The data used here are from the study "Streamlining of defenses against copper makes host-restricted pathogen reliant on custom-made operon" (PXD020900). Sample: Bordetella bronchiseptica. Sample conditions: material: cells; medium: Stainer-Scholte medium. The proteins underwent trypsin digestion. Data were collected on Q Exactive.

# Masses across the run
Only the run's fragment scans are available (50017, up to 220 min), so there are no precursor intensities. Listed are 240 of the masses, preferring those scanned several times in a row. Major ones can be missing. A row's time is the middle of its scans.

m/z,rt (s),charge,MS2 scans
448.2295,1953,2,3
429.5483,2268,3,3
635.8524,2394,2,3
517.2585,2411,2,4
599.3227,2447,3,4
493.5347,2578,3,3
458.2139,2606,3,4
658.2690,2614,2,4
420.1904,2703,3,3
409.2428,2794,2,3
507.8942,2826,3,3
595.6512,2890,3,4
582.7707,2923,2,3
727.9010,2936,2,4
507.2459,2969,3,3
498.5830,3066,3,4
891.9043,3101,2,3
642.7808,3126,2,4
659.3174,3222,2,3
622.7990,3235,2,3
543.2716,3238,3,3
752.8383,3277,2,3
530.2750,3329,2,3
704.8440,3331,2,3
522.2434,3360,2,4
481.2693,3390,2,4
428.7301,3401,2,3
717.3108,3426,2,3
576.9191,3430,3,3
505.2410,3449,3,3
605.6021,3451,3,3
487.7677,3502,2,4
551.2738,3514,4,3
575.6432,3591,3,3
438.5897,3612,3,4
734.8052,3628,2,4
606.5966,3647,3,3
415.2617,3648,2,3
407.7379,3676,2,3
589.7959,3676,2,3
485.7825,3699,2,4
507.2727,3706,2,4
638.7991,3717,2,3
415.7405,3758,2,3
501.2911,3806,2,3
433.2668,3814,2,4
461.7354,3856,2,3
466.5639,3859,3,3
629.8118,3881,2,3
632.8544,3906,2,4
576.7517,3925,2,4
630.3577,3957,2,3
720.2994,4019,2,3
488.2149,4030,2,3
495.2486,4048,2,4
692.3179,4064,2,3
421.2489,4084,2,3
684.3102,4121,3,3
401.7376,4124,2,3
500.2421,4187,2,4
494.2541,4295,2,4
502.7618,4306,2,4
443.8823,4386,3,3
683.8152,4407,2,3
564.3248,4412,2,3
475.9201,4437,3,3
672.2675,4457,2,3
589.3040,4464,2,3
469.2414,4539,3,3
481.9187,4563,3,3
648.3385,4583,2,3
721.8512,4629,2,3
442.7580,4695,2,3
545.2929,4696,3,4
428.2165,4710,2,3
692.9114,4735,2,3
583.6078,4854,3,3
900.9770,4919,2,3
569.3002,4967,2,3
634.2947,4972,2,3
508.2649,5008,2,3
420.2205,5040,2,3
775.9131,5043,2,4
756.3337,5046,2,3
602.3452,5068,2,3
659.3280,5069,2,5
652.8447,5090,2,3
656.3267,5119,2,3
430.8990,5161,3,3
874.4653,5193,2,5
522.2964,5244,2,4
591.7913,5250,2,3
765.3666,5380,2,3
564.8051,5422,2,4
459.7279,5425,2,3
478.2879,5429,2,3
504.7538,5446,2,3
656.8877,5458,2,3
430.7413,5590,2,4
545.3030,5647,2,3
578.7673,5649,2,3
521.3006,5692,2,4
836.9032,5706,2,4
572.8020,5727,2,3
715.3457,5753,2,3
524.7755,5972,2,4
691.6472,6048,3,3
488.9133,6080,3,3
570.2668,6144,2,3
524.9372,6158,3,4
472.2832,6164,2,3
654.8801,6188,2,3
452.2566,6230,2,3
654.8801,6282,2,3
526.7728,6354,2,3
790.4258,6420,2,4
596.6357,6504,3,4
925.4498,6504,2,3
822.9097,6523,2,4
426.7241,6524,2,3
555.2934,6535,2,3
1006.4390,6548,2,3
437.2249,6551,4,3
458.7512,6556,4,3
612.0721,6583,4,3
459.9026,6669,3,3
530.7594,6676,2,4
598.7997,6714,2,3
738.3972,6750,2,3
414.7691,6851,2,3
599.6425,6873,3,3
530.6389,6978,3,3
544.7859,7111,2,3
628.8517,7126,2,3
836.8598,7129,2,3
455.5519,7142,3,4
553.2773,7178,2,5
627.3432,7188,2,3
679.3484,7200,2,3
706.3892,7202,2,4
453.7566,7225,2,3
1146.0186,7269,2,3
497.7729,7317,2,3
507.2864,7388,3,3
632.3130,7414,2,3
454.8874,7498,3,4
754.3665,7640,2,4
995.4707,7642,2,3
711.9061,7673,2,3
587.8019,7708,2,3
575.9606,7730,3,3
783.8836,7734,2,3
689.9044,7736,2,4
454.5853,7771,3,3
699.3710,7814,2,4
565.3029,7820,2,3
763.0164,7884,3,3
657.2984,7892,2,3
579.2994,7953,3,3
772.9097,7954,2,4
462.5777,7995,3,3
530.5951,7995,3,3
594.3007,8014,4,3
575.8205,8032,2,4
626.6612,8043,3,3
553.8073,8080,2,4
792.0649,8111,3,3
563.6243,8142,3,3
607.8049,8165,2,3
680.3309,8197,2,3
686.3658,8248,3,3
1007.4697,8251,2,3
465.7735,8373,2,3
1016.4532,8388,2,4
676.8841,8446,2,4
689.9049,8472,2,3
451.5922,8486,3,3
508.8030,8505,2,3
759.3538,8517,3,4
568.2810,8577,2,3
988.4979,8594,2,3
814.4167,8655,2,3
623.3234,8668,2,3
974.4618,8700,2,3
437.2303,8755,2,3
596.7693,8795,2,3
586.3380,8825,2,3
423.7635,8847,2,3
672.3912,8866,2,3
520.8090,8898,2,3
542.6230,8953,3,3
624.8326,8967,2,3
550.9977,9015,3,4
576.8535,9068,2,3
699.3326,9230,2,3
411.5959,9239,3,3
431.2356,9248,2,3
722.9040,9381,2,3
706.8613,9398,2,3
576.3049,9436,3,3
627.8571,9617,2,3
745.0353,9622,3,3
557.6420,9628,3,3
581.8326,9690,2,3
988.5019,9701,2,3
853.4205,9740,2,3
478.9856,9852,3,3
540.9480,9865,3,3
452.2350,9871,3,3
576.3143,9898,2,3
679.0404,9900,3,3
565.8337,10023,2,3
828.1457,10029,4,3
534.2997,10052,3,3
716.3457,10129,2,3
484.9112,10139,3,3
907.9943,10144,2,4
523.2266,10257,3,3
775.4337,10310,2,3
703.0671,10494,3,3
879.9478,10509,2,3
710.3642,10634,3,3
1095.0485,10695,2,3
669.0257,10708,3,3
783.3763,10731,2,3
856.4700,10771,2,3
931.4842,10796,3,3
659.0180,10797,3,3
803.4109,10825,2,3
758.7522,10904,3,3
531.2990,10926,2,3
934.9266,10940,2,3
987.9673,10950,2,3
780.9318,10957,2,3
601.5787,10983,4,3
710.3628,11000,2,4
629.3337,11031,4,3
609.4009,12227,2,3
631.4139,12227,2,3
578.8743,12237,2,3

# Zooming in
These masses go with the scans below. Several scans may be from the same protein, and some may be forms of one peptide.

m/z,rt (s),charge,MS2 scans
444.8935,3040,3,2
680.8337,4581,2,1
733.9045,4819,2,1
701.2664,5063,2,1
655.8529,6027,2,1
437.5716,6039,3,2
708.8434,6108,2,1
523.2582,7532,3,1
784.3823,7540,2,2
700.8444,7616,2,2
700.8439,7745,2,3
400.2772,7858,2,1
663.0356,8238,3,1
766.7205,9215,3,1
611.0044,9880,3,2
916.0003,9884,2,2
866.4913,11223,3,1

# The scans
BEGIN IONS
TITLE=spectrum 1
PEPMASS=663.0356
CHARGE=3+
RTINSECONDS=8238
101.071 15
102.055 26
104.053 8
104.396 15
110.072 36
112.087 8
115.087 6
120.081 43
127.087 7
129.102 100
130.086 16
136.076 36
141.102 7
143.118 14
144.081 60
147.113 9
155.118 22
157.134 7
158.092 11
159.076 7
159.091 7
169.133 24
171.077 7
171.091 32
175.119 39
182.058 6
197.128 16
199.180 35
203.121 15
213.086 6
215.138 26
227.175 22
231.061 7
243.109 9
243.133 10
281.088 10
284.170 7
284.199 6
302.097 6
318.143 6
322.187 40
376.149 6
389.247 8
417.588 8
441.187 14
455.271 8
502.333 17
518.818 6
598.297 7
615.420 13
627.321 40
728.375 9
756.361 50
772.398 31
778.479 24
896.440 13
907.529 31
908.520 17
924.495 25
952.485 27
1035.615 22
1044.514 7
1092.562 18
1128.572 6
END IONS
Peptide call: RAVQGDEPVKEYLLLTR (confidence 99%)
From: Septum site-determining protein MinD (minD, A0ABR4RAY7)
Identified fragments: 101.07 = imm Q, 102.06 = imm E, 112.09 = imm R-NH3, 136.08 = imm Y, 158.09 = y1-NH3, 175.12 = y1, 302.10 = int(GDE), 389.25 = y3, 455.27 = b4, 502.33 = y4, 615.42 = y5, 627.32 = b6, 756.36 = b7, 778.48 = y6, 907.53 = y7, 952.49 = b9, 1035.62 = y8

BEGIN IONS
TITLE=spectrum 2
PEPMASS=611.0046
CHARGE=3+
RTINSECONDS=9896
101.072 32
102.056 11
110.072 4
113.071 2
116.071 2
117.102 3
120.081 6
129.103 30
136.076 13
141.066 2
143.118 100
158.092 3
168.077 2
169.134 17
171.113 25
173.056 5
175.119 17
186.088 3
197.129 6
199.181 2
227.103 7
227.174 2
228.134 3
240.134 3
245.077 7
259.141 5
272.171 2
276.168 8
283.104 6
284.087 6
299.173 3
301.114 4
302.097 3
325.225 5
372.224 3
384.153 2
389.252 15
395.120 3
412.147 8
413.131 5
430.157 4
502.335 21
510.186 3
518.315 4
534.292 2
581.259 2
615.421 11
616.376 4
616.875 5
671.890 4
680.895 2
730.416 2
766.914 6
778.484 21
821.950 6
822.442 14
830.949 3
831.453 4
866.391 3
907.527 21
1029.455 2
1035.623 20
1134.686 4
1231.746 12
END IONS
Relative to scan 1, the neutral mass is about 156.09 Da lighter. The peaks in common include scan 1's y1, y3, y4, y5, y6, y7 and y8. Moved by the same mass: scan 1's b4 to 299.17 (b3 here).
Peptide call: AVQGDEPVKEYLLLTR (confidence 99%)
From: Septum site-determining protein MinD (minD, A0ABR4RAY7)
Identified fragments: 101.07 = imm Q, 102.06 = imm E, 136.08 = imm Y, 143.12 = a2, 158.09 = y1-NH3, 169.13 = int(PV-CO), 171.11 = b2, 173.06 = int(GD), 175.12 = y1, 186.09 = int(QG), 197.13 = int(PV), 199.18 = int(LL-CO), 227.10 = int(EP), 227.17 = int(LL), 228.13 = int(VQ), 245.08 = int(DE), 259.14 = y2-NH3, 276.17 = y2, 284.09 = int(GDE-H2O), 299.17 = b3, 301.11 = int(QGD), 302.10 = int(GDE), 325.23 = int(PVK), 372.22 = y3-NH3, 389.25 = y3, 430.16 = int(QGDE), 502.34 = y4, 518.32 = y8 2+, 534.29 = int(KEYL), 615.42 = y5, 616.38 = y10 2+, 616.88 = y10 2+ isotope, 671.89 = y11-H2O 2+, 680.90 = y11 2+, 730.42 = int(PVKEYL), 766.91 = y13 2+, 778.48 = y6, 821.95 = y14-H2O 2+, 822.44 = y14-NH3 2+, 830.95 = y14 2+, 831.45 = y14 2+ isotope, 907.53 = y7, 1035.62 = y8, 1134.69 = y9, 1231.75 = y10

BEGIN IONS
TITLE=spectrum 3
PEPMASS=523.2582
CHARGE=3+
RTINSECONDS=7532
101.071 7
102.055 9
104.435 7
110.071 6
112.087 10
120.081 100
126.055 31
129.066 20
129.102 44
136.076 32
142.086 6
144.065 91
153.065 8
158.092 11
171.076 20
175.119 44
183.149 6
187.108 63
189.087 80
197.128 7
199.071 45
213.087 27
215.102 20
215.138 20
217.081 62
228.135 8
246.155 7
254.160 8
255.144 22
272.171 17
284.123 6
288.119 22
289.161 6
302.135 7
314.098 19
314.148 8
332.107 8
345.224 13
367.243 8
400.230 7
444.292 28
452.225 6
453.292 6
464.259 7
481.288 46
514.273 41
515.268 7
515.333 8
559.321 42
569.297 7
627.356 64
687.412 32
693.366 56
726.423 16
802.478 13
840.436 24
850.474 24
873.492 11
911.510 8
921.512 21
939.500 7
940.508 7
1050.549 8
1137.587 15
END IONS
Peptide call: DTDVSEAYKDVVAR (confidence 99%)
From: Septum site-determining protein MinD (minD, A0ABR4RAY7)
Identified fragments: 102.06 = imm E, 112.09 = imm R-NH3, 136.08 = imm Y, 158.09 = y1-NH3, 175.12 = y1, 189.09 = a2, 199.07 = b2-H2O, 217.08 = b2, 246.16 = y2, 284.12 = int(DVS-H2O), 288.12 = int(SEA), 302.14 = int(DVS), 314.10 = b3-H2O, 332.11 = b3, 345.22 = y3, 444.29 = y4, 559.32 = y5, 569.30 = y10 2+, 687.41 = y6, 850.47 = y7, 921.51 = y8, 1050.55 = y9, 1137.59 = y10
Probably mixed in: RPLNPDFVLNQPR (3+, m/z 522.62): 254.16 = b2, 272.17 = y2, 367.24 = b3, 400.23 = y3, 481.29 = b4, 514.27 = y4, 627.36 = y5, 693.37 = b6, 726.42 = y6, 840.44 = b7, 873.49 = y7, 939.50 = b8

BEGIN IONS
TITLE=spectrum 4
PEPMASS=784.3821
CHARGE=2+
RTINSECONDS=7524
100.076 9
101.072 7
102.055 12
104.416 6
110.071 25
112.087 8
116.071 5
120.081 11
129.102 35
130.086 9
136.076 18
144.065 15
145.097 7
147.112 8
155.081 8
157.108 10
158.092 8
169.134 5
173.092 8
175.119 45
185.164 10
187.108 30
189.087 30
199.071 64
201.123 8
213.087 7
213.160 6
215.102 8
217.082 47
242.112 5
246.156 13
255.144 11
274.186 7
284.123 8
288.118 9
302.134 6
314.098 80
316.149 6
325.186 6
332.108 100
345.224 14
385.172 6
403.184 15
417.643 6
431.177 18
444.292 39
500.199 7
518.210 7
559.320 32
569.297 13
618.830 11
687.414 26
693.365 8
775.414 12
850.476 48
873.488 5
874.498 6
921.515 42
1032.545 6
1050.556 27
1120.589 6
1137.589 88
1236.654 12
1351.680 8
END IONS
Same neutral mass as scan 3, at another charge and at about the same time. The peaks in common include scan 3's y4, y5, y6, y7, y8, y9, y10 and y10 2+.
Peptide call: DTDVSEAYKDVVAR (confidence 99%)
From: Septum site-determining protein MinD (minD, A0ABR4RAY7)
Identified fragments: 102.06 = imm E, 112.09 = imm R-NH3, 136.08 = imm Y, 157.11 = y1-H2O, 158.09 = y1-NH3, 175.12 = y1, 187.11 = int(VS), 189.09 = a2, 199.07 = b2-H2O, 215.10 = int(DV), 217.08 = b2, 246.16 = y2, 284.12 = int(DVS-H2O), 288.12 = int(SEA), 302.13 = int(DVS), 314.10 = b3-H2O, 316.15 = int(TDV), 332.11 = b3, 345.22 = y3, 403.18 = a4, 431.18 = b4, 444.29 = y4, 500.20 = b5-H2O, 518.21 = b5, 559.32 = y5, 569.30 = y10 2+, 618.83 = y11 2+, 687.41 = y6, 850.48 = y7, 921.52 = y8, 1032.55 = y9-H2O, 1050.56 = y9, 1137.59 = y10, 1236.65 = y11, 1351.68 = y12

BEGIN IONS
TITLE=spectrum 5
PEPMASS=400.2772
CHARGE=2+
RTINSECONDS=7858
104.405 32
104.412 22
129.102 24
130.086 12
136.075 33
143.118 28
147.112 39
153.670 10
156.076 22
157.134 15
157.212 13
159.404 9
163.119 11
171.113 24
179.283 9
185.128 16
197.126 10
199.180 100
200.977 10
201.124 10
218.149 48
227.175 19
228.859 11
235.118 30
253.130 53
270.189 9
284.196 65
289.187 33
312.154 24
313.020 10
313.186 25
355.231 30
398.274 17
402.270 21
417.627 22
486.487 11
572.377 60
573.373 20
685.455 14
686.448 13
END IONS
Peptide call: ILGILAAK at M+1 (confidence 99%)
From: Septum site-determining protein MinD (minD, A0ABR4RAY7)
Identified fragments: 129.10 = y1-H2O, 130.09 = y1-NH3, 143.12 = int(LG-CO), 147.11 = y1, 157.13 = int(LA-CO), 171.11 = int(LG), 185.13 = int(LA), 199.18 = a2, 201.12 = y2-NH3, 218.15 = y2, 227.18 = b2, 284.20 = b3, 289.19 = y3, 355.23 = int(GILA), 402.27 = y4, 572.38 = y6, 685.46 = y7

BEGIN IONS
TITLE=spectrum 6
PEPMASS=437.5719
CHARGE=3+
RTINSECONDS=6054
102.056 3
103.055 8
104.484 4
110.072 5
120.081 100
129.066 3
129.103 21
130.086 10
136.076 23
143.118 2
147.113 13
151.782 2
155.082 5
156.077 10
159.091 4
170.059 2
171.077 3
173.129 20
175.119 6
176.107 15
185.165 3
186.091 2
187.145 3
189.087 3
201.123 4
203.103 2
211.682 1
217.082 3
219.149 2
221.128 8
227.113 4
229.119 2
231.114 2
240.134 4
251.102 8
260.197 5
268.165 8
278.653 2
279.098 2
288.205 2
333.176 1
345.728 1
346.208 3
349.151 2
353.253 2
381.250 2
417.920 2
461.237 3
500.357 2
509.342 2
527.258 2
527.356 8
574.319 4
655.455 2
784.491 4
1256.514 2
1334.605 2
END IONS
Peptide call: FTDYEKPGLLK (confidence 99%)
From: Septum site-determining protein MinD (minD, A0ABR4RAY7)
Identified fragments: 102.06 = imm E, 120.08 = imm F, 129.10 = y1-H2O, 130.09 = y1-NH3, 136.08 = imm Y, 147.11 = y1, 155.08 = int(PG), 187.15 = y3 2+, 189.09 = int(TD-CO), 217.08 = int(TD), 221.13 = a2, 231.11 = b2-H2O, 251.10 = int(DY-CO), 260.20 = y2, 268.17 = int(PGL), 279.10 = int(DY), 381.25 = int(PGLL), 527.36 = y5, 655.46 = y6, 784.49 = y7

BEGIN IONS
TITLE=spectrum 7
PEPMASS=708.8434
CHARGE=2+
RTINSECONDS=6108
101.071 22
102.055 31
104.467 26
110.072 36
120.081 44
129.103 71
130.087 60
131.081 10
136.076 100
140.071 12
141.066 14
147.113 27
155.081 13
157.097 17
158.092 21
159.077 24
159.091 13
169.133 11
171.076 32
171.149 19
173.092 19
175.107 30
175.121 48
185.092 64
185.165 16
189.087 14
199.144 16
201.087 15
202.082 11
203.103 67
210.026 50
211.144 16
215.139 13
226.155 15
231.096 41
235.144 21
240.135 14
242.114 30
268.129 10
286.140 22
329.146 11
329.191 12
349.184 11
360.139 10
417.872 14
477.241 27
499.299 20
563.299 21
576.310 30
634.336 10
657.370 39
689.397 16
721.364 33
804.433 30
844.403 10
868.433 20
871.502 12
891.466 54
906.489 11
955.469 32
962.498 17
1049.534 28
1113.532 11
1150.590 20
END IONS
Peptide call: TTTSASFSAGLAM(ox)R (confidence 99%)
From: Septum site-determining protein MinD (minD, A0ABR4RAY7)
Identified fragments: 120.08 = imm F, 158.09 = y1-NH3, 175.11 = a2, 175.12 = y1, 185.09 = b2-H2O, 203.10 = b2, 286.14 = b3-H2O, 329.19 = y3-CH4SO, 499.30 = y5-CH4SO, 563.30 = y5, 634.34 = y6, 657.37 = y7-CH4SO, 721.36 = y7, 804.43 = y8-CH4SO, 868.43 = y8, 891.47 = y9-CH4SO, 955.47 = y9, 1049.53 = y11-CH4SO, 1113.53 = y11, 1150.59 = y12-CH4SO
Probably mixed in: TEELNKEVASNSELVQSSR (3+, m/z 707.35): 231.10 = b2, 349.18 = y3, 360.14 = b3, 477.24 = y4, 576.31 = y5, 689.40 = y6, 844.40 = b7

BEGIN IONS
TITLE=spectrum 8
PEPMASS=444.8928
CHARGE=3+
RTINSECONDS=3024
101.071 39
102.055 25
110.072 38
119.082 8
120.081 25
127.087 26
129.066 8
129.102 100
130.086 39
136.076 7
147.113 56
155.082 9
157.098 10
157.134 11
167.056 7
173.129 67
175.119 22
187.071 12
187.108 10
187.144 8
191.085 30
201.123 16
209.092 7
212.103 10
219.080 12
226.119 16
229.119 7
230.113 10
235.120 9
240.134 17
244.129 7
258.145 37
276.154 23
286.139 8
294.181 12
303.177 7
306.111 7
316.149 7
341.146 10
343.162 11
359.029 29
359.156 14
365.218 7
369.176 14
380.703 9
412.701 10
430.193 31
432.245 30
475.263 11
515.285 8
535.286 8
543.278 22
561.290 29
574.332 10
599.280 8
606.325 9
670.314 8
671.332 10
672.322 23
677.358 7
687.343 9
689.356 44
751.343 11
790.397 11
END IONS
Peptide call: DKDALTQEGVEK (confidence 99%)
From: Septum site-determining protein MinD (minD, A0ABR4RAY7)
Identified fragments: 101.07 = imm Q, 102.06 = imm E, 129.10 = y1-H2O, 130.09 = y1-NH3, 147.11 = y1, 226.12 = b2-H2O, 244.13 = b2, 258.15 = y2-H2O, 276.15 = y2, 286.14 = int(EGV), 341.15 = b3-H2O, 359.16 = b3, 430.19 = b4, 432.25 = y4, 515.29 = a5, 543.28 = b5, 561.29 = y5, 671.33 = y6-H2O, 672.32 = y6-NH3, 790.40 = y7

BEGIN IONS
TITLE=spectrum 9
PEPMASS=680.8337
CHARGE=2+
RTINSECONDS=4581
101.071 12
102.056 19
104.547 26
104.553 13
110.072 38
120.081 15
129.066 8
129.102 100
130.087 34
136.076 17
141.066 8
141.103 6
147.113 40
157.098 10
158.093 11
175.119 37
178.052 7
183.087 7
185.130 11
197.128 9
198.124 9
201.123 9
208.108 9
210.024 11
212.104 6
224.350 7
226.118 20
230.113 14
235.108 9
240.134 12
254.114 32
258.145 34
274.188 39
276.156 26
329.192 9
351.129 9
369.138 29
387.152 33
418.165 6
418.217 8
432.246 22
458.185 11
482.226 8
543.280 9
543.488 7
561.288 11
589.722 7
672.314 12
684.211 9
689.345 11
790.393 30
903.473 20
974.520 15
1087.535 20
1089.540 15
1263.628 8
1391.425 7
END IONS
Relative to scan 8, the neutral mass is about 28.00 Da heavier. The peaks in common include that scan's y1, y2, y4, y5 and y7. Moved by the same mass: that scan's b3 to 387.15, b4 to 458.19.
Peptide call: (fo)-DKDALTQEGVEK (confidence 90%)
From: Septum site-determining protein MinD (minD, A0ABR4RAY7)
Identified fragments: 101.07 = imm Q, 102.06 = imm E, 129.10 = y1-H2O, 130.09 = y1-NH3, 147.11 = y1, 254.11 = b2-H2O, 258.15 = y2-H2O, 276.16 = y2, 369.14 = b3-H2O, 387.15 = b3, 432.25 = y4, 458.19 = b4, 543.28 = y5-H2O, 561.29 = y5, 672.31 = b6, 689.35 = y6, 790.39 = y7, 903.47 = y8, 974.52 = y9, 1089.54 = y10

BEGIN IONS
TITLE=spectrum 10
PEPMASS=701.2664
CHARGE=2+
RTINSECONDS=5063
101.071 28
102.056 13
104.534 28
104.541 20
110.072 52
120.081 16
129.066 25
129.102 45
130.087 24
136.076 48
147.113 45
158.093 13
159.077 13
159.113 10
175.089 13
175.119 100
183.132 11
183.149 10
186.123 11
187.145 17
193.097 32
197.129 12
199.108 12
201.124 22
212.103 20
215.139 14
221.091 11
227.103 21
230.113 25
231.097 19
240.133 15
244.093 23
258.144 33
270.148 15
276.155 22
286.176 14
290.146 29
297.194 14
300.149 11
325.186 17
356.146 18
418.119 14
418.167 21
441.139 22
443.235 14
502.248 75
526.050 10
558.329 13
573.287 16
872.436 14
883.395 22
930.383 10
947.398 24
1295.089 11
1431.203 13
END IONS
Peptide call: none found

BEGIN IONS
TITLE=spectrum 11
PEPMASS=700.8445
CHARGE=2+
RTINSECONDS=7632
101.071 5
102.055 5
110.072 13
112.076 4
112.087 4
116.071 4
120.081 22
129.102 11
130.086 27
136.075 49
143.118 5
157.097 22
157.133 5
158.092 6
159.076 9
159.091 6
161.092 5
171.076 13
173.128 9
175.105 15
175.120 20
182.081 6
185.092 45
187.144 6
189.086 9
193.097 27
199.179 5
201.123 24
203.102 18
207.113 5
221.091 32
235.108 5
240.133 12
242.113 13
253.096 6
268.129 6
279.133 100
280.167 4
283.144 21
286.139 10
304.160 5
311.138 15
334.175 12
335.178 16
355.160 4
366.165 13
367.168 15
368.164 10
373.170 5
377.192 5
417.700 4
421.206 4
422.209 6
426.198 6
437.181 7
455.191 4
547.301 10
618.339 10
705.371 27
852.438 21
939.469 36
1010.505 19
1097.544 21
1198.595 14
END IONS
Compared with scan 7, the neutral mass is about 16.00 Da lighter. Shared peaks include scan 7's b2 and y1. Moved by the same mass: scan 7's y5 to 547.30, y6 to 618.34, y7 to 705.37, y8 to 852.44, y9 to 939.47.
Peptide call: TTTSASFSAGLAMR (confidence 99%)
From: Septum site-determining protein MinD (minD, A0ABR4RAY7)
Identified fragments: 112.09 = imm R-NH3, 120.08 = imm F, 158.09 = y1-NH3, 175.11 = a2, 175.12 = y1, 185.09 = b2-H2O, 203.10 = b2, 286.14 = b3-H2O, 373.17 = b4-H2O, 377.19 = y3, 547.30 = y5, 618.34 = y6, 705.37 = y7, 852.44 = y8, 939.47 = y9, 1010.51 = y10, 1097.54 = y11, 1198.60 = y12

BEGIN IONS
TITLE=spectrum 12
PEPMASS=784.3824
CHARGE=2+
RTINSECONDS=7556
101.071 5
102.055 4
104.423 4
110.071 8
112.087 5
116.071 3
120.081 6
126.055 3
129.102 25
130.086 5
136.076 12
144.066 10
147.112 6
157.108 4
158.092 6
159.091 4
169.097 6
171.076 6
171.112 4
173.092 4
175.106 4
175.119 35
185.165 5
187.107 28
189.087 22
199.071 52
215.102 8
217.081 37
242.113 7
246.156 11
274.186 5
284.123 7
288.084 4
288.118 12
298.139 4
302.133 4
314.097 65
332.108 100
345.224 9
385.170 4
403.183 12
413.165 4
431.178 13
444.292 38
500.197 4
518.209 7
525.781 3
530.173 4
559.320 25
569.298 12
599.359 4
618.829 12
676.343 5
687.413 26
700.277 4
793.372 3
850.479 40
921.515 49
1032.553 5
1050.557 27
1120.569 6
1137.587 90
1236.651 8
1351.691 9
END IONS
Same precursor as scan 4. Recurring here: scan 4's y7, y8, y9, y10, y10 2+, y11, y11 2+ and y12.
Peptide call: DTDVSEAYKDVVAR (confidence 99%)
From: Septum site-determining protein MinD (minD, A0ABR4RAY7)
Identified fragments: 102.06 = imm E, 112.09 = imm R-NH3, 136.08 = imm Y, 157.11 = y1-H2O, 158.09 = y1-NH3, 169.10 = int(VS-H2O), 171.11 = int(VA), 175.12 = y1, 187.11 = int(VS), 189.09 = a2, 199.07 = b2-H2O, 215.10 = int(DV), 217.08 = b2, 246.16 = y2, 284.12 = int(DVS-H2O), 288.12 = int(SEA), 302.13 = int(DVS), 314.10 = b3-H2O, 332.11 = b3, 345.22 = y3, 403.18 = a4, 413.17 = b4-H2O, 431.18 = b4, 444.29 = y4, 500.20 = b5-H2O, 518.21 = b5, 525.78 = y9 2+, 559.32 = y5, 569.30 = y10 2+, 618.83 = y11 2+, 676.34 = y12 2+, 687.41 = y6, 700.28 = b7-H2O, 850.48 = y7, 921.52 = y8, 1032.55 = y9-H2O, 1050.56 = y9, 1120.57 = y10-NH3, 1137.59 = y10, 1236.65 = y11, 1351.69 = y12

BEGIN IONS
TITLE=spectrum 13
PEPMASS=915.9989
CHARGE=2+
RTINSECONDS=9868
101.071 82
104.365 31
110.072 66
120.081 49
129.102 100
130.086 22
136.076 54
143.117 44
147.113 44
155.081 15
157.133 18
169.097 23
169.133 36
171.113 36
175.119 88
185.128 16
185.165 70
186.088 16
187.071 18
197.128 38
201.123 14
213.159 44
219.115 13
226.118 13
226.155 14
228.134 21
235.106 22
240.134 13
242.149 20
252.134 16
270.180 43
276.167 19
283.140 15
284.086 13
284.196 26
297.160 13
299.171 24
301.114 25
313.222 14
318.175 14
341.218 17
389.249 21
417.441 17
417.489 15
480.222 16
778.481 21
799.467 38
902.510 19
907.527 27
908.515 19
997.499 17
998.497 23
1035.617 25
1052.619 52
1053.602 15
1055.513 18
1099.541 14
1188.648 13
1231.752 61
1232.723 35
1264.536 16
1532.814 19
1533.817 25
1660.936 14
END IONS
The same neutral mass as scan 2, at another charge and at about the same time. Shared peaks include that scan's b3, y1, y2, y3, y6, y7, y8 and y10.
Peptide call: AVQGDEPVKEYLLLTR (confidence 99%)
From: Septum site-determining protein MinD (minD, A0ABR4RAY7)
Identified fragments: 101.07 = imm Q, 136.08 = imm Y, 143.12 = a2, 171.11 = b2, 175.12 = y1, 276.17 = y2, 299.17 = b3, 301.11 = int(QGD), 389.25 = y3, 778.48 = y6, 907.53 = y7, 1035.62 = y8, 1231.75 = y10, 1532.81 = y13, 1533.82 = y13 isotope

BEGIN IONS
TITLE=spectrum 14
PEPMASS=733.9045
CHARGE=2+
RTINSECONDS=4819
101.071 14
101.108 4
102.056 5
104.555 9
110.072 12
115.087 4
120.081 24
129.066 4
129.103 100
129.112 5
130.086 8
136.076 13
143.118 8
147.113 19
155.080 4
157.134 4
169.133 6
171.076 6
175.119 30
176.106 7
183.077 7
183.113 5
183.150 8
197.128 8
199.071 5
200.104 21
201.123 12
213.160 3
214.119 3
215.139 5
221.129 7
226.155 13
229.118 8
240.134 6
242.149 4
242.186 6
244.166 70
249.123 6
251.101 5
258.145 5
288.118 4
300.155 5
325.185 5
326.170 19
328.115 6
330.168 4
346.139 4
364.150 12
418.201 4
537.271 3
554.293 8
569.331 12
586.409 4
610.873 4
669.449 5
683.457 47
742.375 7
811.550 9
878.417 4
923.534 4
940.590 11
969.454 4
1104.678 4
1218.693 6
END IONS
Against scan 6, the neutral mass is about 156.10 Da heavier. Shifted by that mass: that scan's y5 to 683.46 (y6 here), y6 to 811.55 (y7 here), y7 to 940.59 (y8 here).
Peptide call: FTDYEKPGLLKR (confidence 99%)
From: Septum site-determining protein MinD (minD, A0ABR4RAY7)
Identified fragments: 101.11 = imm K, 102.06 = imm E, 120.08 = imm F, 129.11 = imm R, 136.08 = imm Y, 175.12 = y1, 221.13 = a2, 249.12 = b2, 346.14 = b3-H2O, 364.15 = b3, 586.41 = y5, 683.46 = y6, 811.55 = y7, 940.59 = y8, 1218.69 = y10

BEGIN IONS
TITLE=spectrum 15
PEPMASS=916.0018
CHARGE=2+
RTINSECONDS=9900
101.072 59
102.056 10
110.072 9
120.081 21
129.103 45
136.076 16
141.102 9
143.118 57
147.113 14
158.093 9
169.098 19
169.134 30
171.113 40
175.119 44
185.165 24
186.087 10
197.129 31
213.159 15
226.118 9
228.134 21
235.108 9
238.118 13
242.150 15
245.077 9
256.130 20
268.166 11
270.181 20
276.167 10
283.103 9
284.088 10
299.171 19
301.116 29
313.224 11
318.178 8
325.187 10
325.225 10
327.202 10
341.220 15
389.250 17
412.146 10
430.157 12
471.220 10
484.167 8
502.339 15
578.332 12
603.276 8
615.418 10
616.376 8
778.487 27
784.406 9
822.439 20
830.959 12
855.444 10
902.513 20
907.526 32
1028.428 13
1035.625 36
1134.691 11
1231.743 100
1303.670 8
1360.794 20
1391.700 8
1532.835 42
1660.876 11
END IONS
Same neutral mass as scan 2, in a different charge state and at about the same time. Recurring here: that scan's y5, y6, y7, y8, y9, y10, y10 2+ and y14 2+.
Peptide call: AVQGDEPVKEYLLLTR (confidence 99%)
From: Septum site-determining protein MinD (minD, A0ABR4RAY7)
Identified fragments: 101.07 = imm Q, 102.06 = imm E, 136.08 = imm Y, 143.12 = a2, 158.09 = y1-NH3, 169.13 = int(PV-CO), 171.11 = b2, 175.12 = y1, 186.09 = int(QG), 197.13 = int(PV), 228.13 = int(VQ), 245.08 = int(DE), 276.17 = y2, 299.17 = b3, 301.12 = int(QGD), 325.23 = int(PVK), 389.25 = y3, 430.16 = int(QGDE), 471.22 = b5, 502.34 = y4, 615.42 = y5, 616.38 = y10 2+, 778.49 = y6, 822.44 = y14-NH3 2+, 830.96 = y14 2+, 907.53 = y7, 1035.63 = y8, 1134.69 = y9, 1231.74 = y10, 1360.79 = y11, 1532.84 = y13

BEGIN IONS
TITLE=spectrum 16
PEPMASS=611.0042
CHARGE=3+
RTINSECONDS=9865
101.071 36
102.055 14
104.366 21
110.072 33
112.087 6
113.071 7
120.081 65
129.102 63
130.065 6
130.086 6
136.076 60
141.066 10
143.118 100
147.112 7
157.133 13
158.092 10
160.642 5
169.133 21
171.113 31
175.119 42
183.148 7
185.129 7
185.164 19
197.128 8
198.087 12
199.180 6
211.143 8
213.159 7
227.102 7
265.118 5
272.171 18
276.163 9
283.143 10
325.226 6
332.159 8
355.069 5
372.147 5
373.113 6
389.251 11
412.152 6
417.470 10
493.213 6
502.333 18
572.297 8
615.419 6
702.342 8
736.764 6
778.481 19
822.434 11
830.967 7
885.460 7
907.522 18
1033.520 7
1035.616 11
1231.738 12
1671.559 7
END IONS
Same precursor as scan 2. The peaks in common include scan 2's y2, y3, y4, y5, y6, y7, y8 and y10.
Peptide call: AVQGDEPVKEYLLLTR (confidence 99%)
From: Septum site-determining protein MinD (minD, A0ABR4RAY7)
Identified fragments: 101.07 = imm Q, 102.06 = imm E, 112.09 = imm R-NH3, 136.08 = imm Y, 143.12 = a2, 158.09 = y1-NH3, 169.13 = int(PV-CO), 171.11 = b2, 175.12 = y1, 197.13 = int(PV), 227.10 = int(EP), 276.16 = y2, 389.25 = y3, 502.33 = y4, 615.42 = y5, 778.48 = y6, 822.43 = y14-NH3 2+, 907.52 = y7, 1035.62 = y8, 1231.74 = y10

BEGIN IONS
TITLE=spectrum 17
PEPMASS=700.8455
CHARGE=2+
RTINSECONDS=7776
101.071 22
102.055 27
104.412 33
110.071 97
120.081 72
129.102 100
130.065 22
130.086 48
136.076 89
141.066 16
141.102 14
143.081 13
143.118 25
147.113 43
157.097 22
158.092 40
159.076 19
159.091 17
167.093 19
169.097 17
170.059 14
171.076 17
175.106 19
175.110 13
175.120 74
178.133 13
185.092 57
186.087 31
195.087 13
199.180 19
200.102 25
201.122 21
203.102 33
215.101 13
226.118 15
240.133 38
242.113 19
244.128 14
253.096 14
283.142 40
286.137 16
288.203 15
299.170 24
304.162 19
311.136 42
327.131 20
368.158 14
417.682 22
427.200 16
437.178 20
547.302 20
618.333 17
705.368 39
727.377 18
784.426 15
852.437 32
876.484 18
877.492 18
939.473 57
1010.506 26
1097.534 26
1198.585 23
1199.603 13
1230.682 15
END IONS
Same precursor as scan 11, but 2 min later. Shared peaks include scan 11's y5, y6, y7, y8, y9, y10, y11 and y12.
Peptide call: TTTSASFSAGLAMR (confidence 99%)
From: Septum site-determining protein MinD (minD, A0ABR4RAY7)
Identified fragments: 120.08 = imm F, 158.09 = y1-NH3, 175.11 = a2, 175.12 = y1, 185.09 = b2-H2O, 203.10 = b2, 286.14 = b3-H2O, 547.30 = y5, 618.33 = y6, 705.37 = y7, 852.44 = y8, 939.47 = y9, 1010.51 = y10, 1097.53 = y11, 1198.59 = y12

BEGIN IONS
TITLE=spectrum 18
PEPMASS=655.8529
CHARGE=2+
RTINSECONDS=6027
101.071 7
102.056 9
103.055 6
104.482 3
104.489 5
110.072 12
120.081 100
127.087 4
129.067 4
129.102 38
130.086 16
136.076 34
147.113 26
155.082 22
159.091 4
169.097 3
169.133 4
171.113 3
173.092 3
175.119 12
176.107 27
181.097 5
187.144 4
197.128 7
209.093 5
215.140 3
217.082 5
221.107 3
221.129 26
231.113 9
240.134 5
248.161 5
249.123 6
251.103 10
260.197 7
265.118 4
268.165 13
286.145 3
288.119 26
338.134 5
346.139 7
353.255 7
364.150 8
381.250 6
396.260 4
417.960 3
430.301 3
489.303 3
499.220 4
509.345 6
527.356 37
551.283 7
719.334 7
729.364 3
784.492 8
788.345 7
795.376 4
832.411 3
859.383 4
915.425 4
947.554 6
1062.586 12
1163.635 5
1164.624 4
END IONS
The same neutral mass as scan 6, in a different charge state and at about the same time. Recurring here: scan 6's y1, y2, y5 and y7.
Peptide call: FTDYEKPGLLK (confidence 99%)
From: Septum site-determining protein MinD (minD, A0ABR4RAY7)
Identified fragments: 102.06 = imm E, 120.08 = imm F, 127.09 = int(PG-CO), 129.10 = y1-H2O, 130.09 = y1-NH3, 136.08 = imm Y, 147.11 = y1, 155.08 = int(PG), 171.11 = int(GL), 217.08 = int(TD), 221.13 = a2, 231.11 = b2-H2O, 249.12 = b2, 260.20 = y2, 268.17 = int(PGL), 346.14 = b3-H2O, 364.15 = b3, 381.25 = int(PGLL), 396.26 = int(KPGL), 430.30 = y4, 527.36 = y5, 784.49 = y7, 947.55 = y8, 1062.59 = y9, 1163.64 = y10

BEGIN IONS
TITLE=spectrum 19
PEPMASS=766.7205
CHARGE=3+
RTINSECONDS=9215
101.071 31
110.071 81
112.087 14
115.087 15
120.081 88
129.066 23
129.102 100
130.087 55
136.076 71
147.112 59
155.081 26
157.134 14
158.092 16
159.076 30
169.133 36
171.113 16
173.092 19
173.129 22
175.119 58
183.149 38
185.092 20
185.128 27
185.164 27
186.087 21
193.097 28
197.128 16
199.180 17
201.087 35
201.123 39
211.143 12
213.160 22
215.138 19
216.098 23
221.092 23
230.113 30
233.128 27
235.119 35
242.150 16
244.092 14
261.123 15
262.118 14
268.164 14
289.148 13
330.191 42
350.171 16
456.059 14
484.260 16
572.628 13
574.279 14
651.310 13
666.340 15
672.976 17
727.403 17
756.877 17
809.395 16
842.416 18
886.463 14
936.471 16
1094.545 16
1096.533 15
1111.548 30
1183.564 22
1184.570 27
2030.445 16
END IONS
Peptide call: unknown

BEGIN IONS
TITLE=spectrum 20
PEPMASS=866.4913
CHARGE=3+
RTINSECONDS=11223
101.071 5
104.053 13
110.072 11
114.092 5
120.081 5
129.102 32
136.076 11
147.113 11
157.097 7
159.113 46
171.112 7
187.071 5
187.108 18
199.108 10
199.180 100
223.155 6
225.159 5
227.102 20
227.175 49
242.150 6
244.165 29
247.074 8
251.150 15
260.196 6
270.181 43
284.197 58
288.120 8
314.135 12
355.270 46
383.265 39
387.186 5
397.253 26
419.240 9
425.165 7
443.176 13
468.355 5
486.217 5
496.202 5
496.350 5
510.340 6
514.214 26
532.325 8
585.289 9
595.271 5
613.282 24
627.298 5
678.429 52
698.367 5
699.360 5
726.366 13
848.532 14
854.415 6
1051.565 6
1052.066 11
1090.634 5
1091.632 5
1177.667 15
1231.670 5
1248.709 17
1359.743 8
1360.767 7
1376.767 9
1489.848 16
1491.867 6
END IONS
Peptide call: LIGVIPESEAVLQASNQGLPAIHLK (confidence 99%)
From: Septum site-determining protein MinD (minD, A0ABR4RAY7)
Identified fragments: 101.07 = imm Q, 110.07 = imm H, 129.10 = y1-H2O, 147.11 = y1, 157.10 = int(GV), 171.11 = int(IG), 199.11 = int(PE-CO), 199.18 = a2, 223.16 = int(IH-CO), 227.10 = int(PE), 227.18 = b2, 242.15 = int(LQ), 251.15 = int(IH), 260.20 = y2, 270.18 = int(IGV), 284.20 = b3, 288.12 = int(SEA), 314.14 = int(PES), 355.27 = a4, 383.27 = b4, 387.19 = int(SEAV), 397.25 = y3, 419.24 = int(PAIH), 443.18 = int(PESE), 468.36 = a5, 496.35 = b5, 510.34 = y4, 514.21 = int(PESEA), 532.33 = int(PAIHL), 613.28 = int(PESEAV), 678.43 = y6, 848.53 = y8, 1051.57 = y20 2+, 1052.07 = y20 2+ isotope, 1090.63 = y10, 1091.63 = y10 isotope, 1177.67 = y11, 1231.67 = y12-NH3, 1248.71 = y12, 1359.74 = y13-NH3, 1376.77 = y13, 1489.85 = y14

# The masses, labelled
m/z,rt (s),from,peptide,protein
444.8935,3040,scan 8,DKDALTQEGVEK,minD
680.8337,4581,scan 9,(fo)-DKDALTQEGVEK,minD
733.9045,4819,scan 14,FTDYEKPGLLKR,minD
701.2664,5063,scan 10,no label,-
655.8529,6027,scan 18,FTDYEKPGLLK,minD
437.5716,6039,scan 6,FTDYEKPGLLK,minD
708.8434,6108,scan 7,TTTSASFSAGLAM(ox)R,minD
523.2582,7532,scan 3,DTDVSEAYKDVVAR,minD
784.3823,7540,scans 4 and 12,DTDVSEAYKDVVAR,minD
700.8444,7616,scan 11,TTTSASFSAGLAMR,minD
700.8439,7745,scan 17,TTTSASFSAGLAMR,minD
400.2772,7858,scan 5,ILGILAAK at M+1,minD
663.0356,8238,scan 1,RAVQGDEPVKEYLLLTR,minD
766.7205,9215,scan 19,no label,-
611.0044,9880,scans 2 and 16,AVQGDEPVKEYLLLTR,minD
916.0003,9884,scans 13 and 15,AVQGDEPVKEYLLLTR,minD
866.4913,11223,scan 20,LIGVIPESEAVLQASNQGLPAIHLK,minD

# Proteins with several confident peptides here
- Scans 1, 2, 3, 4, 5, 6, 7, 8, 9, 11, 12, 13, 14, 15, 16, 17, 18 and 20: 9 peptides of Septum site-determining protein MinD (minD, A0ABR4RAY7). These scans cover residues 34-47, 110-121, 173-180, 183-199, 224-262 and 272-283 of its 288 residues.